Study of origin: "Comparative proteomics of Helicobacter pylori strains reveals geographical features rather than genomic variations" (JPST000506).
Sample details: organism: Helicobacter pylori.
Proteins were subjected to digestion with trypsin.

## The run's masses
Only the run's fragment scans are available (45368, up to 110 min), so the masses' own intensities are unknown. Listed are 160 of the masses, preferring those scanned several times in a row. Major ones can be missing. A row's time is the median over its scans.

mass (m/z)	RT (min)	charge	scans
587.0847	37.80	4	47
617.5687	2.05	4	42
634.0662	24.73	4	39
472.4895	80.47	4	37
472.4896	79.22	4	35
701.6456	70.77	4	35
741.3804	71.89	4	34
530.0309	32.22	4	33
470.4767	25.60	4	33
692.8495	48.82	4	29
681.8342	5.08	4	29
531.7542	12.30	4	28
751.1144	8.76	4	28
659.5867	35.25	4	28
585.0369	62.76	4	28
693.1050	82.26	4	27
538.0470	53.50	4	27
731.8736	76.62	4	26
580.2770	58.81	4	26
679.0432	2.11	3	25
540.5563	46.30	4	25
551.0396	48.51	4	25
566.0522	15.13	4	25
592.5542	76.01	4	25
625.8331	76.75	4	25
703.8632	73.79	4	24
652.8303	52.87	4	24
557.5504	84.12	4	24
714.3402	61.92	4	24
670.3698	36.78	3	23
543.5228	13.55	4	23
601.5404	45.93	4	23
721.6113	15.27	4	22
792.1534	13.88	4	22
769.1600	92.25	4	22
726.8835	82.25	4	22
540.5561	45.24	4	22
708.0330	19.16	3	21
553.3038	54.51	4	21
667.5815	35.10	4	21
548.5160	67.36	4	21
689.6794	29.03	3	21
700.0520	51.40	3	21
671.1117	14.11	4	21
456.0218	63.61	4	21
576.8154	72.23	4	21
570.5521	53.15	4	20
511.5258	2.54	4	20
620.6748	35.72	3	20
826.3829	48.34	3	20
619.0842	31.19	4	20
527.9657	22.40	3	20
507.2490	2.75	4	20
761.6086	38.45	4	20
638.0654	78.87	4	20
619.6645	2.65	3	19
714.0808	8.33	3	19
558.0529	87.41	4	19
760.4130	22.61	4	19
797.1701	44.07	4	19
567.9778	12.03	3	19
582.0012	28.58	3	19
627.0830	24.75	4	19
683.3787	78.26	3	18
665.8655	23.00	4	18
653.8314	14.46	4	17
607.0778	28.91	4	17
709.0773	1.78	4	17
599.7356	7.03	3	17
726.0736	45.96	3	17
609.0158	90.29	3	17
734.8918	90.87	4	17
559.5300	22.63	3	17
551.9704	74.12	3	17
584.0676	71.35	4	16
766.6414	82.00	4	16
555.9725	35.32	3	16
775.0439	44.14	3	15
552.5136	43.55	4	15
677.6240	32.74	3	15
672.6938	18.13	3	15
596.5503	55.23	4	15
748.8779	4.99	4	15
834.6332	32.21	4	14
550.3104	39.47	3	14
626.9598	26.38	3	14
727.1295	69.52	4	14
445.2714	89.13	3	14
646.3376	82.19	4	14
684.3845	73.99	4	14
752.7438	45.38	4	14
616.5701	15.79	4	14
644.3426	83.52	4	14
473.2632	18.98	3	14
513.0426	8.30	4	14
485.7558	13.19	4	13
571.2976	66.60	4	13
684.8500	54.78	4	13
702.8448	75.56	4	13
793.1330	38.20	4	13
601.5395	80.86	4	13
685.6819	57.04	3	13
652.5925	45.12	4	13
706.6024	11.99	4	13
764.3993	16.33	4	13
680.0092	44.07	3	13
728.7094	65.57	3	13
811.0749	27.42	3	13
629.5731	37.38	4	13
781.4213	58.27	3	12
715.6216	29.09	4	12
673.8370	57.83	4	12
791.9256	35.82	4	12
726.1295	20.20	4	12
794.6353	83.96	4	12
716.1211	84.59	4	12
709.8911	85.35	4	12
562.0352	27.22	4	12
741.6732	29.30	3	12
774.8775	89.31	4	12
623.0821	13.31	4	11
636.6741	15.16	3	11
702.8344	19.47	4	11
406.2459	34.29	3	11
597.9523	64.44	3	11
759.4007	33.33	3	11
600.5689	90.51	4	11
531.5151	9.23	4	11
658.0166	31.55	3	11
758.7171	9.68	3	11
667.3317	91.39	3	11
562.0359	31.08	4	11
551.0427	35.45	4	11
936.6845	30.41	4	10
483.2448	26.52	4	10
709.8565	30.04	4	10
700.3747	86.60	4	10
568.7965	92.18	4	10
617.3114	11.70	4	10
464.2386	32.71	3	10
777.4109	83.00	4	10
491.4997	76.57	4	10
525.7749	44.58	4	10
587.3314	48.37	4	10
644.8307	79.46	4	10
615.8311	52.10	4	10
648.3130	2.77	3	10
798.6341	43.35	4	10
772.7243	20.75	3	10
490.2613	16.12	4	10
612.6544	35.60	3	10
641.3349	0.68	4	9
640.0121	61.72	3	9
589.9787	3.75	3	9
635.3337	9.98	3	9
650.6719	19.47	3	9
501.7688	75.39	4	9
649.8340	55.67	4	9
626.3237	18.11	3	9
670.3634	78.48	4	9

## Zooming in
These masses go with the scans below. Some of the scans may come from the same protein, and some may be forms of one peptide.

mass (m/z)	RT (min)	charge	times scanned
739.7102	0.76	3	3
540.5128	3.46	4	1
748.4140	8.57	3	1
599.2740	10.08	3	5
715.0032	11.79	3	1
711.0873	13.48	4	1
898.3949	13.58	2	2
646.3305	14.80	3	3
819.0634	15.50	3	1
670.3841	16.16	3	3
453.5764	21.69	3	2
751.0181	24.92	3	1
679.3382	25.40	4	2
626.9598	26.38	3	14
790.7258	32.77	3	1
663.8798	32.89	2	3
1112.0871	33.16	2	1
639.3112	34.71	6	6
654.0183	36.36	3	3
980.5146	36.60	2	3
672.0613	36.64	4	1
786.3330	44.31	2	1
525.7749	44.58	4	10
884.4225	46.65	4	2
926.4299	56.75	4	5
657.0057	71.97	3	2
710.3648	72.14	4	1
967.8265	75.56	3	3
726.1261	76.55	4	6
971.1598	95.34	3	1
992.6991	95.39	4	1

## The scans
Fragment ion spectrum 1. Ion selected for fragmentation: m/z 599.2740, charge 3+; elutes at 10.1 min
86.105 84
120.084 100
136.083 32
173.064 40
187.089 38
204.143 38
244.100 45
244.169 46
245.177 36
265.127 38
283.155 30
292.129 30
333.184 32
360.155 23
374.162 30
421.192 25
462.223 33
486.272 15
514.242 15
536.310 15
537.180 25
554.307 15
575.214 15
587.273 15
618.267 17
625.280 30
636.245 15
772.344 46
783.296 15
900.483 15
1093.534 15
Labelled peaks:
- 333.184: y(3)
- 462.223: y(4)
- 625.280: y(5)
- 772.344: y(6)
- 537.180: b(5)
- 636.245: b(6)
- 783.296: b(7)
- 292.129: a(3)
Peptide: DGFGC[Carbamidomethyl]VFLGAFYEEGK (90%)

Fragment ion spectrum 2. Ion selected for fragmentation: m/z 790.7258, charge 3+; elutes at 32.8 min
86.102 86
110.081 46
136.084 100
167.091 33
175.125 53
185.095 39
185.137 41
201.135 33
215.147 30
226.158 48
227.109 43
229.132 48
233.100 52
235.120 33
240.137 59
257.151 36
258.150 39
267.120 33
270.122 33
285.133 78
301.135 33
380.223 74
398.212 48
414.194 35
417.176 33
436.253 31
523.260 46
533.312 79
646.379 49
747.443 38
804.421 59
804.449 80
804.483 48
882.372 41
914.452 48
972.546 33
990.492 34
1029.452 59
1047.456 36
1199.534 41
Labelled peaks:
- 175.125: y(1)
- 533.312: y(5)
- 646.379: y(6)
- 747.443: y(7)
- 804.449: y(8)
- 804.421: y(15)++
- 1047.456: b(8)
- 257.151: y(2)-NH3
- 258.150: y(5)-H2O++
- 972.546: y(10)-H2O
- 882.372: b(7)-H2O
- 1029.452: b(8)-H2O
- 1199.534: b(10)-H2O
- 233.100: a(2)
- 398.212: int(HFL)
Peptide: EMEPLYHFLGYSVGTITASVR (90%)

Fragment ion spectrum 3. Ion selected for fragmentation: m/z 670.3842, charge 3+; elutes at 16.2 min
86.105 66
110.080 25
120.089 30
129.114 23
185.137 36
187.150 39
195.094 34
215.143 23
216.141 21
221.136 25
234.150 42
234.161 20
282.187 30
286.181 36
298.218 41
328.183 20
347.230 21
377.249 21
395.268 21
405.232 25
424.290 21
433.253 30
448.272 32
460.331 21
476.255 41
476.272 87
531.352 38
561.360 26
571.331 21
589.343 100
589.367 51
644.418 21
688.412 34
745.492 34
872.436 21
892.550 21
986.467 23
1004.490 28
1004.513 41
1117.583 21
Labelled peaks:
- 234.150: y(2)
- 347.230: y(3)
- 460.331: y(4)
- 531.352: y(5)
- 644.418: y(6)
- 745.492: y(7)
- 892.550: y(8)
- 195.094: b(2)
- 405.232: b(4)
- 476.255: b(5)
- 589.343: b(6)
- 688.412: b(7)
- 1004.513: b(10)
- 1117.583: b(11)
- 216.141: y(2)-H2O
- 571.331: b(6)-H2O
- 286.181: b(6)-H2O++
- 872.436: b(9)-H2O
- 986.467: b(10)-H2O
- 448.272: a(5)
- 561.360: a(6)
- 215.143: int(TI)
- 298.218: int(IAL)
- 328.183: int(LVD)
- 395.268: int(PIAL)
Peptide: HGPIALVDSNLFTIALLSK (99%)

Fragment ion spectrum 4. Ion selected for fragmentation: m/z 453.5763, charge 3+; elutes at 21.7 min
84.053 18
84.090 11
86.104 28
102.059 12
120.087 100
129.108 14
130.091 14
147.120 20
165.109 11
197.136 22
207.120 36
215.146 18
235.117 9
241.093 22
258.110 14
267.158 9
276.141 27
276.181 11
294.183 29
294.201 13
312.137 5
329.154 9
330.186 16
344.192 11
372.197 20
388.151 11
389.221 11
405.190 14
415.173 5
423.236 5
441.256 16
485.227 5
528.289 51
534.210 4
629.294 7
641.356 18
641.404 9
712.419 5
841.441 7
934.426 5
Labelled peaks:
- 147.120: y(1)
- 294.183: y(2)
- 441.256: y(3)
- 528.289: y(4)
- 641.356: y(5)
- 712.419: y(6)
- 841.441: y(7)
- 130.091: y(1)-NH3
- 372.197: b(3)-H2O
- 629.294: b(5)-H2O
- 102.059: a(1)
- 215.146: a(2)
- 329.154: int(QEA)
- 389.221: int(IFQ)
Peptide: EIFQEALSFFK (99%)

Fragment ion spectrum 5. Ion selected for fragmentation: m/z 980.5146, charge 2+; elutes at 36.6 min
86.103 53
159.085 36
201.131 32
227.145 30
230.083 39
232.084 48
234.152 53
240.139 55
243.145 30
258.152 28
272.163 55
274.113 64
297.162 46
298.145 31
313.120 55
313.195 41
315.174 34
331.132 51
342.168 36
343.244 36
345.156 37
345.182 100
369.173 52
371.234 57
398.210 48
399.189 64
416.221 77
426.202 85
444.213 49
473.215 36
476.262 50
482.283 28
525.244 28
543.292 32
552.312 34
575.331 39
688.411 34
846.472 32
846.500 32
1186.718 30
Labelled peaks:
- 234.152: y(2)
- 476.262: y(4)
- 575.331: y(5)
- 688.411: y(6)
- 846.500: y(8)
- 1186.718: y(11)
- 274.113: b(3)
- 331.132: b(4)
- 444.213: b(5)
- 543.292: b(6)
- 345.182: y(3)-H2O
- 313.120: b(4)-H2O
- 426.202: b(5)-H2O
- 416.221: a(5)
- 230.083: int(GDG)
- 240.139: int(VSA-H2O)
- 258.152: int(VSA)
- 272.163: int(SAL)
- 297.162: int(QVS-H2O)
- 313.195: int(ALQ)
- 315.174: int(QVS)
- 371.234: int(VSAL)
Peptide: TGDGLVC[Carbamidomethyl]ALQVSALVLESK (99%)

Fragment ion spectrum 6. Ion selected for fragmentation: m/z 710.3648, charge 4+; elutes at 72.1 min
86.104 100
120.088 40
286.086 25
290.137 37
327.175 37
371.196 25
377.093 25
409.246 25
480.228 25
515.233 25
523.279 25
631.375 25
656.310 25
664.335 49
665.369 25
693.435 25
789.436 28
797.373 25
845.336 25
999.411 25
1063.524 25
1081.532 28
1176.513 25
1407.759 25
Labelled peaks: -
Peptide: unknown

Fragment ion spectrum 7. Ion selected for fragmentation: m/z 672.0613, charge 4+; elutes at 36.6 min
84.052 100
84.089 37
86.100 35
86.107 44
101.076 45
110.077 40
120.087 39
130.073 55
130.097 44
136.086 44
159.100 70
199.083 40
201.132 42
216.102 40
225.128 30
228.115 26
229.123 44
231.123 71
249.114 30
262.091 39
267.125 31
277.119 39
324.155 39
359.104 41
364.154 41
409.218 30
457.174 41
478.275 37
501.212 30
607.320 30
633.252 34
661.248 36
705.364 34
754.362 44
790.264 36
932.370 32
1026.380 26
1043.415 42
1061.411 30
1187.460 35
Labelled peaks:
- 478.275: y(4)
- 607.320: y(5)
- 754.362: y(6)
- 661.248: b(5)
- 790.264: b(6)
- 1061.411: b(9)
- 231.123: y(4)-NH3++
- 359.104: b(3)-H2O
- 1043.415: b(9)-H2O
- 262.091: a(2)
- 364.154: int(ESF)
- 501.212: int(ESFH)
Peptide: C[Carbamidomethyl]ESFHEGLTWSQVEIQFESMIK (90%)

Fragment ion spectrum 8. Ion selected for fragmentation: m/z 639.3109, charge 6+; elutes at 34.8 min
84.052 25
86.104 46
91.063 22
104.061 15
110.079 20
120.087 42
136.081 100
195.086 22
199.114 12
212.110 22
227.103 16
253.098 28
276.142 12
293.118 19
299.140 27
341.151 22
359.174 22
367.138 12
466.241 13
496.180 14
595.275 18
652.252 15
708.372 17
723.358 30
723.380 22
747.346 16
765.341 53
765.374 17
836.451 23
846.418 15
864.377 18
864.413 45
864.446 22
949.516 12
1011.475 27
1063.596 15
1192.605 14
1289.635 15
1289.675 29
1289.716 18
Labelled peaks:
- 723.380: y(5)
- 836.451: y(6)
- 949.516: y(7)
- 1063.596: y(8)
- 1192.605: y(9)
- 1289.675: y(10)
- 765.341: b(7)
- 864.413: b(8)
- 1011.475: b(9)
- 747.346: b(7)-H2O
- 846.418: b(8)-H2O
Peptide: IGVHDNEVFQTLYYEAMMTGQNPENLIEQYRK (90%)

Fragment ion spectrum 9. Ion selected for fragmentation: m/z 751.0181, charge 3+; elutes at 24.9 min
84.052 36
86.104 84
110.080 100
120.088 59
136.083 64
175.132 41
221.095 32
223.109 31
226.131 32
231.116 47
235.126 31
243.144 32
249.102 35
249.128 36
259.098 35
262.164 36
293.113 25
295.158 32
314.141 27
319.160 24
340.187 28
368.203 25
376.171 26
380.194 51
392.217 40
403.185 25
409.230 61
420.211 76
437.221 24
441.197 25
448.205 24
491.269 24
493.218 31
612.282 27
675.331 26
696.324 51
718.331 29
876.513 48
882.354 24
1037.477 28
Labelled peaks: -
Peptide: unknown

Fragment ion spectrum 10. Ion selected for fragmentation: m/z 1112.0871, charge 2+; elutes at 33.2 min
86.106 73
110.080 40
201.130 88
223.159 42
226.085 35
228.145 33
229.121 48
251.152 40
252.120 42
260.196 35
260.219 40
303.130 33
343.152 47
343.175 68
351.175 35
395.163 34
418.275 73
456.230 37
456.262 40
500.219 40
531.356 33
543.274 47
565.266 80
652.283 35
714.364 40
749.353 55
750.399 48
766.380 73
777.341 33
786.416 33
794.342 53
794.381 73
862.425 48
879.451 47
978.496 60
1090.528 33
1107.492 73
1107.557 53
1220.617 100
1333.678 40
Labelled peaks:
- 260.196: y(2)
- 418.275: y(4)
- 531.356: y(5)
- 229.121: b(2)
- 343.152: b(3)
- 456.230: b(4)
- 543.274: b(5)
- 794.381: b(7)
- 978.496: b(9)
- 1107.557: b(10)
- 1220.617: b(11)
- 1333.678: b(12)
- 786.416: y(8)-NH3
- 777.341: b(7)-NH3
- 1090.528: b(10)-NH3
- 201.130: a(2)
- 766.380: a(7)
- 223.159: int(HI-CO)
- 251.152: int(HI)
Peptide: DLNLSNHIAEILSSNAISALK (99%)

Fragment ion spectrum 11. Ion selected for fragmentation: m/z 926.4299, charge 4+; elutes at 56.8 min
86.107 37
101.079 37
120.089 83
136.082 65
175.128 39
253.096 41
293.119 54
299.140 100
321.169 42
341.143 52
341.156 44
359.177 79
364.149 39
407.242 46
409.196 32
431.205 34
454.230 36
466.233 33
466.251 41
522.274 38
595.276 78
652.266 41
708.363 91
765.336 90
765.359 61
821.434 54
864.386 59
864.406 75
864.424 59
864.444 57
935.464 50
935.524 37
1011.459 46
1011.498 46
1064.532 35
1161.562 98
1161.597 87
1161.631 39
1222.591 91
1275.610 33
Labelled peaks:
- 466.233: y(3)
- 595.276: y(4)
- 708.363: y(5)
- 821.434: y(6)
- 935.524: y(7)
- 1064.532: y(8)
- 1161.597: y(9)
- 1275.610: y(10)
- 407.242: b(4)
- 522.274: b(5)
- 765.359: b(7)
- 864.424: b(8)
- 1011.498: b(9)
- 1222.591: b(11)-H2O
- 341.143: int(NPE)
- 364.149: int(YEA)
- 454.230: int(PENL)
Peptide: IGVHDNEVFQTLYYEAMMTGQNPENLIEQYR (90%)

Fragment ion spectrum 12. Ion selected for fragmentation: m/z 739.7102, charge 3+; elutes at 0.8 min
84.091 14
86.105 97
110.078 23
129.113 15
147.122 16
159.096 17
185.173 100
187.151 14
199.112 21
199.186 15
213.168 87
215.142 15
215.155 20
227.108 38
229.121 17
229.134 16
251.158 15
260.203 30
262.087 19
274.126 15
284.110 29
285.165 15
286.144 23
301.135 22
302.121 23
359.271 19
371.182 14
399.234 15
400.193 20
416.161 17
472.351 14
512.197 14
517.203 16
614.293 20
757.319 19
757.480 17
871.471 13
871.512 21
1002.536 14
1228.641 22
Labelled peaks:
- 260.203: y(2)
- 359.271: y(3)
- 472.351: y(4)
- 757.480: y(7)
- 871.512: y(8)
- 1002.536: y(9)
- 1228.641: y(11)
- 213.168: b(2)
- 286.144: int(GLD)
- 416.161: int(DWN)
- 517.203: int(TDWN)
Peptide: VLITDWNM[Oxidation]PEMNGLDLVIK (85%)

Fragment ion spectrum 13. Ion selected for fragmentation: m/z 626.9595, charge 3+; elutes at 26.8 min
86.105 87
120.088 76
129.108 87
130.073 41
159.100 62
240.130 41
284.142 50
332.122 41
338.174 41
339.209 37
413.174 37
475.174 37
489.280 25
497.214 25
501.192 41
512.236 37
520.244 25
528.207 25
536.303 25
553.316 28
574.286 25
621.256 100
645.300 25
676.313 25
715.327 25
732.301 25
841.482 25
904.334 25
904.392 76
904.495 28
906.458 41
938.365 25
Labelled peaks: -
Peptide: no confident match

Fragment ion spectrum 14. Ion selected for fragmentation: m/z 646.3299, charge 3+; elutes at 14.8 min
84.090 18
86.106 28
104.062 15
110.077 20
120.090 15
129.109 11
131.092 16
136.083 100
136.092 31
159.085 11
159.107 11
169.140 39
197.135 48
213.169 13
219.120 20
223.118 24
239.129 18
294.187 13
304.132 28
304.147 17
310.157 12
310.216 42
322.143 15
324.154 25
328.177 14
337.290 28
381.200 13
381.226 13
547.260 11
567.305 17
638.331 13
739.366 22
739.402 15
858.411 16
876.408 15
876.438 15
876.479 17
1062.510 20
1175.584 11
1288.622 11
Labelled peaks:
- 294.187: y(2)
- 381.226: y(3)
- 567.305: y(4)
- 638.331: y(5)
- 739.366: y(6)
- 876.438: y(7)
- 1062.510: y(8)
- 1175.584: y(9)
- 322.143: b(3)
- 858.411: y(7)-H2O
- 304.132: b(3)-H2O
- 310.157: int(HTA)
- 310.216: int(PVL)
Peptide: ASYMPVLLWHTAWSFK (99%)

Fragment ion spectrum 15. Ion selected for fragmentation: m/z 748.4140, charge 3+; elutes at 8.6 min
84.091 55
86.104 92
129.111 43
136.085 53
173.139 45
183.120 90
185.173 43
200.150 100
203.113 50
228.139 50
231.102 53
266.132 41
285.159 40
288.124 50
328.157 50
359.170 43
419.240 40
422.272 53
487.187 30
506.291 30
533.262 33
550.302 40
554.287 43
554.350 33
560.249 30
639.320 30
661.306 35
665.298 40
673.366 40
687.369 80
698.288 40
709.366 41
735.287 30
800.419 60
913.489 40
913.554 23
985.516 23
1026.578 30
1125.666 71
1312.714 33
Labelled peaks:
- 550.302: y(5)
- 687.369: y(6)
- 800.419: y(7)
- 913.554: y(8)
- 1026.578: y(9)
- 1125.666: y(10)
- 228.139: b(2)
- 203.113: y(4)-NH3++
- 533.262: y(5)-NH3
- 422.272: b(4)-H2O
- 709.366: b(7)-H2O
- 985.516: b(9)-H2O
- 1312.714: b(12)-H2O
- 288.124: int(TEG)
Peptide: QVIVTEGYLDVILLHQAGFK (90%)

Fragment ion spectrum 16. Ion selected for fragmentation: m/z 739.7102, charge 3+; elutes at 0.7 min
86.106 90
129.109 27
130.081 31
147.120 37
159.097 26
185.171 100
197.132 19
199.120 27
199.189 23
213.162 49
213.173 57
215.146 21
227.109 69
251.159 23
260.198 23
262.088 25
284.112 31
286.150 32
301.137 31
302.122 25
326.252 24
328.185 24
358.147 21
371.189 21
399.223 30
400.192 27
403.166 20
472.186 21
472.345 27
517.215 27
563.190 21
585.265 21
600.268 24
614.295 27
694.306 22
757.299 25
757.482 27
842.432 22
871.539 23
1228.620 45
The same precursor as scan 12 and at about the same time. The peaks in common include that scan's b(2), y(2), y(4), y(7) and y(11).
Labelled peaks:
- 260.198: y(2)
- 472.345: y(4)
- 757.482: y(7)
- 871.539: y(8)
- 1228.620: y(11)
- 213.162: b(2)
- 326.252: b(3)
- 842.432: b(7)
- 185.171: a(2)
- 328.185: int(DLV)
- 358.147: int(PEM)
- 399.223: int(GLDL)
- 403.166: int(TDW)
- 472.186: int(PEMN)
- 563.190: int(DWNM[Oxidation])
Peptide: VLITDWNM[Oxidation]PEMNGLDLVIK (70%); alternatively VLITDWNMPEM[Oxidation]NGLDLVIK (15%)
Positional isomers that this scan does not fully resolve.

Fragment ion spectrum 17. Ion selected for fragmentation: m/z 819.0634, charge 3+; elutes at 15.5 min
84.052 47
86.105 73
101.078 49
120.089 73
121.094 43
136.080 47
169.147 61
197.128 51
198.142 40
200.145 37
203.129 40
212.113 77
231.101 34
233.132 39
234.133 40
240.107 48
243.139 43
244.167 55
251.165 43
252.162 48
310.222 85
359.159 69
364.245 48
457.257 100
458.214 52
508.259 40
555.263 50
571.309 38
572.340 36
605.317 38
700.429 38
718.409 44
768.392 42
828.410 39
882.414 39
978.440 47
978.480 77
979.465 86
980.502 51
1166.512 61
Labelled peaks:
- 457.257: y(4)
- 978.480: y(8)
- 555.263: y(9)++
- 1166.512: y(10)
- 231.101: b(2)
- 359.159: b(3)
- 458.214: b(4)
- 571.309: b(5)
- 828.410: b(7)
Peptide: TEQVLEQIAQFGMPNYFGPQR selected as M+2 (65%); alternatively TEQVLEQIAQ[Deamidated]FGMPNYFGPQR selected as M+1 (10%); alternatively TEQVLEQIAQFGMPN[Deamidated]YFGPQR selected as M+1 (5%)
The extra dalton could be deamidation or an isotope peak.

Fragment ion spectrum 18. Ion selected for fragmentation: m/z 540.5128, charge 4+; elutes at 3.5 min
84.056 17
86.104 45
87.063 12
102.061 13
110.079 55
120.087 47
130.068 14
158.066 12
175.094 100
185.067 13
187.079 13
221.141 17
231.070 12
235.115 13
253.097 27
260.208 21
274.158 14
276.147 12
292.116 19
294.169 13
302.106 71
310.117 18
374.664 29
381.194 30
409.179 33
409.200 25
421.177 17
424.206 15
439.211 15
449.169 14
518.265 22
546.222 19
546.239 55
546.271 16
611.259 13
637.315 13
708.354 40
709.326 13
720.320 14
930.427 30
Labelled peaks:
- 708.354: y(6)
- 930.427: b(8)-H2O
- 235.115: a(2)
Peptide: DFLNSNKEM[Oxidation]VEKVSNFNK (60%)

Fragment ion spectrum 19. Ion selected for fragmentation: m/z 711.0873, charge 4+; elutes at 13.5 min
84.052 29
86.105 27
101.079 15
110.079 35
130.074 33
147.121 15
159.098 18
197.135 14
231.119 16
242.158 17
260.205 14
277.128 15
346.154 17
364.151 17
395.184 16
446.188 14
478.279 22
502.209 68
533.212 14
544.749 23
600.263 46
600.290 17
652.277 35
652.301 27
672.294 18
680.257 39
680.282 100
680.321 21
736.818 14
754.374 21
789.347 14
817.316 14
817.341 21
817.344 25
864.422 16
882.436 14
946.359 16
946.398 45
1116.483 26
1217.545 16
Relative to scan 7, this peptide measures about 156.10 Da heavier. The peaks in common include scan 7's y(4) and y(6). Shifted by that mass: scan 7's b(5) to 817.341 (b(6) here).
Labelled peaks:
- 260.205: y(2)
- 478.279: y(4)
- 754.374: y(6)
- 882.436: y(7)
- 446.188: b(3)
- 533.212: b(4)
- 680.282: b(5)
- 817.341: b(6)
- 946.398: b(7)
- 502.209: b(8)++
- 1116.483: b(9)
- 1217.545: b(10)
- 231.119: y(4)-NH3++
- 864.422: y(7)-H2O
- 600.263: b(10)-H2O++
- 736.818: b(12)-H2O++
- 789.347: a(6)
- 364.151: int(ESF)
Peptide: RC[Carbamidomethyl]ESFHEGLTWSQVEIQFESMIK (99%)

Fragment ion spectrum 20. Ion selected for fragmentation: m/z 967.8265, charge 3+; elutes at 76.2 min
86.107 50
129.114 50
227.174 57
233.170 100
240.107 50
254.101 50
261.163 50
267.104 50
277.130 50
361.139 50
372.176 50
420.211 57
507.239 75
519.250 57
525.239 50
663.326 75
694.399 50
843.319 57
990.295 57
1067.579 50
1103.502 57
Labelled peaks:
- 420.211: y(4)
- 507.239: y(5)
- 663.326: y(7)
- 261.163: b(2)
- 519.250: b(4)
- 233.170: a(2)
- 361.139: int(SGSE)
- 372.176: int(IEE)
Peptide: FIEELLGIGFKDPVEYFQLGVSGSEK (60%)

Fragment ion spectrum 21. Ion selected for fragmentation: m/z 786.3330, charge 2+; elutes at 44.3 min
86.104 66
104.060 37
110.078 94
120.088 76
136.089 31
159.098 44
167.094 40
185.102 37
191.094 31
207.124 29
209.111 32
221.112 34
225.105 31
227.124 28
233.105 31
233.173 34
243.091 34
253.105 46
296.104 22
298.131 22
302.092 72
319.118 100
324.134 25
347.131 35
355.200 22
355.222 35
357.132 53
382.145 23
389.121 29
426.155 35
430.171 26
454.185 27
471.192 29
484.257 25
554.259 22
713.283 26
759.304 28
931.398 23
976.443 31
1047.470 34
Labelled peaks:
- 209.111: b(2)
- 324.134: b(3)
- 191.094: b(2)-H2O
Peptide: AHDERDEQETEGR (60%)

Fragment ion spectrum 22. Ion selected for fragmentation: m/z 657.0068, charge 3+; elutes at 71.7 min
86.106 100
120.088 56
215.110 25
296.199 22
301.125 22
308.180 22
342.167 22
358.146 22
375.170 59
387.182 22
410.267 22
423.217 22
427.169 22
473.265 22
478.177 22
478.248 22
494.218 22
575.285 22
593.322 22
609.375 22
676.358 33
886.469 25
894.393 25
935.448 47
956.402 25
Labelled peaks:
- 423.217: y(3)
- 593.322: y(5)
- 935.448: y(9)
- 375.170: b(3)
- 575.285: b(5)
- 358.146: b(3)-NH3
Peptide: M[Oxidation]NLLSLFAGAGGLDLGFEK (90%)

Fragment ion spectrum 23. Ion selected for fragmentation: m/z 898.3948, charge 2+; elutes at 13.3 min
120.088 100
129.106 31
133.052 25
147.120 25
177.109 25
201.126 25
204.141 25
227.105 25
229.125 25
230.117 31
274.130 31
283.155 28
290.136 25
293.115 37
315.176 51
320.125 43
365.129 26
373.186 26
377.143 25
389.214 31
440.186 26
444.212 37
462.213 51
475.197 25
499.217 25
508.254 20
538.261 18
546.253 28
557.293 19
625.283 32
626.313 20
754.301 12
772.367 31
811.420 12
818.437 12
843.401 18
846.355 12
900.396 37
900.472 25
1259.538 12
Labelled peaks:
- 204.141: y(2)
- 462.213: y(4)
- 625.283: y(5)
- 772.367: y(6)
- 843.401: y(7)
- 900.396: y(8)
- 320.125: b(3)
- 377.143: b(4)
- 315.176: y(3)-H2O
- 444.212: y(4)-H2O
- 365.129: int(FGC[Carbamidomethyl])
- 389.214: int(FLGA)
- 440.186: int(FYE)
Peptide: DGFGC[Carbamidomethyl]VFLGAFYEEGK (99%)

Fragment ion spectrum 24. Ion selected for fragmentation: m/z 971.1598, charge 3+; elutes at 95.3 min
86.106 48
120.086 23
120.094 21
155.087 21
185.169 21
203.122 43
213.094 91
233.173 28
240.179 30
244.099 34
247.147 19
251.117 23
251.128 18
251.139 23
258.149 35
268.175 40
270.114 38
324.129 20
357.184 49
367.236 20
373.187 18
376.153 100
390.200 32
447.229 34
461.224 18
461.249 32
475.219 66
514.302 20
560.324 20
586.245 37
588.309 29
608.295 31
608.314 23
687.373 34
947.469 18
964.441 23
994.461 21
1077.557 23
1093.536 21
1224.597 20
Labelled peaks:
- 390.200: y(3)
- 461.224: y(4)
- 608.295: y(5)
- 964.441: y(8)
- 1077.557: y(9)
- 1224.597: y(10)
- 994.461: b(8)
- 1093.536: b(9)
- 258.149: y(2)-H2O
- 947.469: y(8)-NH3
- 251.117: a(2)
- 367.236: int(PGLV)
- 475.219: int(PDYV)
- 514.302: int(PGLVF)
- 687.373: int(PDYVLV)
Peptide: FMQPDYVLVIDPGLVFIENIFANEK (90%)

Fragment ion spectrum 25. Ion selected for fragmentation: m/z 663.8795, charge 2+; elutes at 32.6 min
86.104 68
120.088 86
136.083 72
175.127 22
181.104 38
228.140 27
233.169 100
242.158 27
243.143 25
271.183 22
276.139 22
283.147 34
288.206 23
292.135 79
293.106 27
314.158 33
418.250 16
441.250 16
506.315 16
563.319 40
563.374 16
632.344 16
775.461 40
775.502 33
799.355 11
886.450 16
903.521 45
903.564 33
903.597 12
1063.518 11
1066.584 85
Labelled peaks:
- 288.206: y(2)
- 506.315: y(4)
- 563.319: y(5)
- 775.502: y(7)
- 903.521: y(8)
- 1066.584: y(9)
- 271.183: y(2)-NH3
- 418.250: y(3)-NH3
- 243.143: b(2)-H2O
- 233.169: a(2)
Peptide: LFYQLVGAFLR (99%)

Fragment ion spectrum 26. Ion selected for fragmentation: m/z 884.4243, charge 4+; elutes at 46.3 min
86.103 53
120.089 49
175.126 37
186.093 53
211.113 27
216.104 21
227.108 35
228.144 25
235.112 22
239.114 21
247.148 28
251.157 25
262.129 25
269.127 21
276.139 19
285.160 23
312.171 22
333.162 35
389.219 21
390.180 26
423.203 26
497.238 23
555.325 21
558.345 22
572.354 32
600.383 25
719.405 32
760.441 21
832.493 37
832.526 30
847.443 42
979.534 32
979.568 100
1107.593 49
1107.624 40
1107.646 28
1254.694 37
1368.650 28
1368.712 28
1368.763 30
Labelled peaks:
- 175.126: y(1)
- 600.383: y(6)
- 760.441: y(7)
- 847.443: y(8)
- 186.093: b(2)
- 333.162: b(3)
- 228.144: y(4)-NH3++
Peptide: GQFVVFSMPEIGVVGANSKDDESFFSC[Carbamidomethyl]AGILAR (60%)

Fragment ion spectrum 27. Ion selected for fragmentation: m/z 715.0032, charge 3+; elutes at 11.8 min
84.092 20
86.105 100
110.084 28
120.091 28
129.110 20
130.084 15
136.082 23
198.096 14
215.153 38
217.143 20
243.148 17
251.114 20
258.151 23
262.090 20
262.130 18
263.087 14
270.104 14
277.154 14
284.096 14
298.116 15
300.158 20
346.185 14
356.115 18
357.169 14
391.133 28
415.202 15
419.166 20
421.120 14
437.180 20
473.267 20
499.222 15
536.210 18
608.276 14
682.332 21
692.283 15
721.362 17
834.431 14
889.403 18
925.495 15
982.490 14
Labelled peaks:
- 262.090: b(2)
- 391.133: b(3)
- 692.283: b(6)
- 130.084: y(1)-NH3
- 258.151: y(2)-H2O
Peptide: TC[Carbamidomethyl]EMLGIELLEGDYELEK selected as M+1 (50%)

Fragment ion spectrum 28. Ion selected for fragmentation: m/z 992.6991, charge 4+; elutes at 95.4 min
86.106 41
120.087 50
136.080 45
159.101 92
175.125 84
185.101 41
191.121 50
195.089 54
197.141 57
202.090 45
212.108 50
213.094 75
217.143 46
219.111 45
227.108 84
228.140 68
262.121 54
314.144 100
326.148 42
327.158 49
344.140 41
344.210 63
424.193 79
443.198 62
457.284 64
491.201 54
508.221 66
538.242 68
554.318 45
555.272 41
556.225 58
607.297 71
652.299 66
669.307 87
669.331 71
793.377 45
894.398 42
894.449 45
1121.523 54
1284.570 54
Labelled peaks:
- 175.125: y(1)
- 508.221: y(4)
- 607.297: y(5)
- 793.377: y(6)
- 894.398: y(7)
- 1121.523: y(9)
- 1284.570: y(10)
- 213.094: b(2)
- 556.225: b(5)
- 669.331: b(6)
- 491.201: y(4)-NH3
- 424.193: b(4)-H2O
- 538.242: b(5)-H2O
- 652.299: b(6)-NH3
- 443.198: int(PDMV)
Peptide: DPQTNLPNPDMVWDFWSNVPESLYQVTWVMSDR selected as M+1 (90%)

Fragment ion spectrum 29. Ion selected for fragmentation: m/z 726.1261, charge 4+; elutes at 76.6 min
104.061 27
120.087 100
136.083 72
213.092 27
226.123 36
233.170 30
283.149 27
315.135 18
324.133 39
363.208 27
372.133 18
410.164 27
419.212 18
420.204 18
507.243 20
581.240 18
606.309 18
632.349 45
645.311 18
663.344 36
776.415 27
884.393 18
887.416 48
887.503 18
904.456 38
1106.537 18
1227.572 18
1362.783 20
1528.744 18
Labelled peaks:
- 420.204: y(4)
- 507.243: y(5)
- 606.309: y(6)
- 663.344: y(7)
- 776.415: y(8)
- 904.456: y(9)
- 632.349: b(5)
- 1362.783: b(12)
- 645.311: y(7)-H2O
- 887.416: y(9)-NH3
- 233.170: a(2)
Peptide: FIEELLGIGFKDPVEYFQLGVSGSEK (90%)

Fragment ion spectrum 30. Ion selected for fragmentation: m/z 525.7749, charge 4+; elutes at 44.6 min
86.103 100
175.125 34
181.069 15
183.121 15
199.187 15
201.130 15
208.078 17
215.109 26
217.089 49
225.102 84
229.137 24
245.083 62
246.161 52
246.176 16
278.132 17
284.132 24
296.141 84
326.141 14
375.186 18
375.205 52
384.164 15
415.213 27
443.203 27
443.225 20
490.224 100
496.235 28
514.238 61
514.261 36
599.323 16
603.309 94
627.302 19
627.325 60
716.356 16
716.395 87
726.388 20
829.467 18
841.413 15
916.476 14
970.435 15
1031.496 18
Labelled peaks:
- 175.125: y(1)
- 246.161: y(2)
- 375.205: y(3)
- 490.224: y(4)
- 603.309: y(5)
- 716.395: y(6)
- 829.467: y(7)
- 916.476: y(8)
- 1031.496: y(9)
- 225.102: b(2)
- 296.141: b(3)
- 443.203: b(4)
- 514.238: b(5)
- 627.325: b(6)
- 726.388: b(7)
- 841.413: b(8)
- 970.435: b(9)
- 229.137: y(2)-NH3
- 278.132: b(3)-H2O
- 496.235: b(5)-H2O
- 627.302: b(12)-H2O++
- 415.213: a(4)
- 599.323: a(6)
Peptide: SHAFAIVDEVDSILIDEAR (99%)

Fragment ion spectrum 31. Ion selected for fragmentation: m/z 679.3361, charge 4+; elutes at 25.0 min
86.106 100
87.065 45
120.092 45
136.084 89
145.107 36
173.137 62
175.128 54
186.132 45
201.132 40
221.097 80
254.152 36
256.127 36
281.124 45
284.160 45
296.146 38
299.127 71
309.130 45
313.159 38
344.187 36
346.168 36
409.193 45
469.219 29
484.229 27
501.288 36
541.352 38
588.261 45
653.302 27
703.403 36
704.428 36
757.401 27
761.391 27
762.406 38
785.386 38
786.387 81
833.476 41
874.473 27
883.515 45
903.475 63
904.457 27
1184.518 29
Labelled peaks: -
Peptide: no peptide assigned

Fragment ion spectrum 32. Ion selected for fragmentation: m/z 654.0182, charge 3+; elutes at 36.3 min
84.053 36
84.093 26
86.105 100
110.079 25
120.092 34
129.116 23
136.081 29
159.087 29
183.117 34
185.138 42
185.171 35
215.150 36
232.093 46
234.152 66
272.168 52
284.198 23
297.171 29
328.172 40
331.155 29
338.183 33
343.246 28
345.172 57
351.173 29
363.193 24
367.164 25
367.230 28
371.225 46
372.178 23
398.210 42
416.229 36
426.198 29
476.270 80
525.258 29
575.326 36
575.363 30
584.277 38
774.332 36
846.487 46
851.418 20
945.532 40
Same neutral mass as scan 5, at another charge and at about the same time. The peaks in common include that scan's y(2), y(4), y(5) and y(8).
Labelled peaks:
- 234.152: y(2)
- 363.193: y(3)
- 476.270: y(4)
- 575.326: y(5)
- 846.487: y(8)
- 945.532: y(9)
- 774.332: b(8)
- 345.172: y(3)-H2O
- 371.225: y(7)-H2O++
- 426.198: b(5)-H2O
- 525.258: b(6)-H2O
- 284.198: int(ALV)
Peptide: TGDGLVC[Carbamidomethyl]ALQVSALVLESK (90%)

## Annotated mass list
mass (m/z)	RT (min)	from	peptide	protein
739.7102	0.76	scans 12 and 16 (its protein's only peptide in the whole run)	VLITDWNM[Oxidation]PEMNGLDLVIK	Response regulator (A0A0J8HCK5) (rests on one peptide)
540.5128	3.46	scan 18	DFLNSNKEM[Oxidation]VEKVSNFNK (uncertain)	a variant or close relative of cagA, if the peptide is right
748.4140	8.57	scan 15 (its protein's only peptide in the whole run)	QVIVTEGYLDVILLHQAGFK	dnaG (rests on one peptide)
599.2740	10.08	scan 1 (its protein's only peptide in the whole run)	DGFGC[Carbamidomethyl]VFLGAFYEEGK	hcpA (rests on one peptide)
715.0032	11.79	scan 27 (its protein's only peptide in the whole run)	TC[Carbamidomethyl]EMLGIELLEGDYELEK selected as M+1 (only a guess)	queH, if the peptide is right (rests on one peptide)
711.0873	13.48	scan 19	RC[Carbamidomethyl]ESFHEGLTWSQVEIQFESMIK	Polyisoprenoid-binding protein (A0A1V3AAV3)
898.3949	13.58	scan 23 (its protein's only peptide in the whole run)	DGFGC[Carbamidomethyl]VFLGAFYEEGK	hcpA (rests on one peptide)
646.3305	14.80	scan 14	ASYMPVLLWHTAWSFK	Tetratricopeptide repeat protein (A0A2A6XGL9)
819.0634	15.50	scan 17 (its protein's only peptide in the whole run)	TEQVLEQIAQFGMPNYFGPQR selected as M+2 (uncertain)	a variant or close relative of truD (rests on one peptide)
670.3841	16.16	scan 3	HGPIALVDSNLFTIALLSK	glmS
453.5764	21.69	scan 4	EIFQEALSFFK	a variant or close relative of Tetratricopeptide repeat protein (A0A2A6XGL9)
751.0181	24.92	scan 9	no label	-
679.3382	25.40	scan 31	no label	-
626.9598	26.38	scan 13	no label	-
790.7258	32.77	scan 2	EMEPLYHFLGYSVGTITASVR	secA
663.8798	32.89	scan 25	LFYQLVGAFLR	Type I restriction enzyme endonuclease subunit (A0ABD4B6H5)
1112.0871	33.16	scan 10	DLNLSNHIAEILSSNAISALK	U32 family peptidase (A0AAE7P7R5)
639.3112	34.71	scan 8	IGVHDNEVFQTLYYEAMMTGQNPENLIEQYRK	tig
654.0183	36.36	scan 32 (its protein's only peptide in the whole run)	TGDGLVC[Carbamidomethyl]ALQVSALVLESK	glmM (rests on one peptide)
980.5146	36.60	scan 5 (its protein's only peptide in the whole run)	TGDGLVC[Carbamidomethyl]ALQVSALVLESK	glmM (rests on one peptide)
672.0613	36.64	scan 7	C[Carbamidomethyl]ESFHEGLTWSQVEIQFESMIK	Polyisoprenoid-binding protein (A0A1V3AAV3)
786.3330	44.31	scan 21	AHDERDEQETEGR (uncertain)	a variant or close relative of pgbA, if the peptide is right
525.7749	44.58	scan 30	SHAFAIVDEVDSILIDEAR	secA
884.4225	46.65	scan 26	GQFVVFSMPEIGVVGANSKDDESFFSC[Carbamidomethyl]AGILAR (uncertain)	carA, if the peptide is right
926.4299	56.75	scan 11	IGVHDNEVFQTLYYEAMMTGQNPENLIEQYR	tig
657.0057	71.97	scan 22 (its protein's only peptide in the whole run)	M[Oxidation]NLLSLFAGAGGLDLGFEK	Cytosine-specific methyltransferase (A0A1Q9J9J9) (rests on one peptide)
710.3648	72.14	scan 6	no label	-
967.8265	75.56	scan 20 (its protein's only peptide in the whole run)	FIEELLGIGFKDPVEYFQLGVSGSEK (uncertain)	cysS, if the peptide is right (rests on one peptide)
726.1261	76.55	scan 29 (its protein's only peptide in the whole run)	FIEELLGIGFKDPVEYFQLGVSGSEK	cysS (rests on one peptide)
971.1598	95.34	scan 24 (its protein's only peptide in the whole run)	FMQPDYVLVIDPGLVFIENIFANEK	porG (rests on one peptide)
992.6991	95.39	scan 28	DPQTNLPNPDMVWDFWSNVPESLYQVTWVMSDR selected as M+1	katA

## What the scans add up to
- Scans 2 and 30: 2 peptides of Protein translocase subunit SecA (secA, O25475). These scans cover residues 148-168 and 209-227 of its 865 residues.
- Scans 4 and 14: 2 peptides of Tetratricopeptide repeat protein (BB413_05015, A0A2A6XGL9) or of its close relatives.
- Scans 7 and 19: 2 peptides of Polyisoprenoid-binding protein (DD751_01905, A0A1V3AAV3). These scans cover residues 161-183 of its 184 residues.
- Scans 8 and 11: 2 peptides of Trigger factor (tig, P56420). These scans cover residues 374-405 of its 451 residues.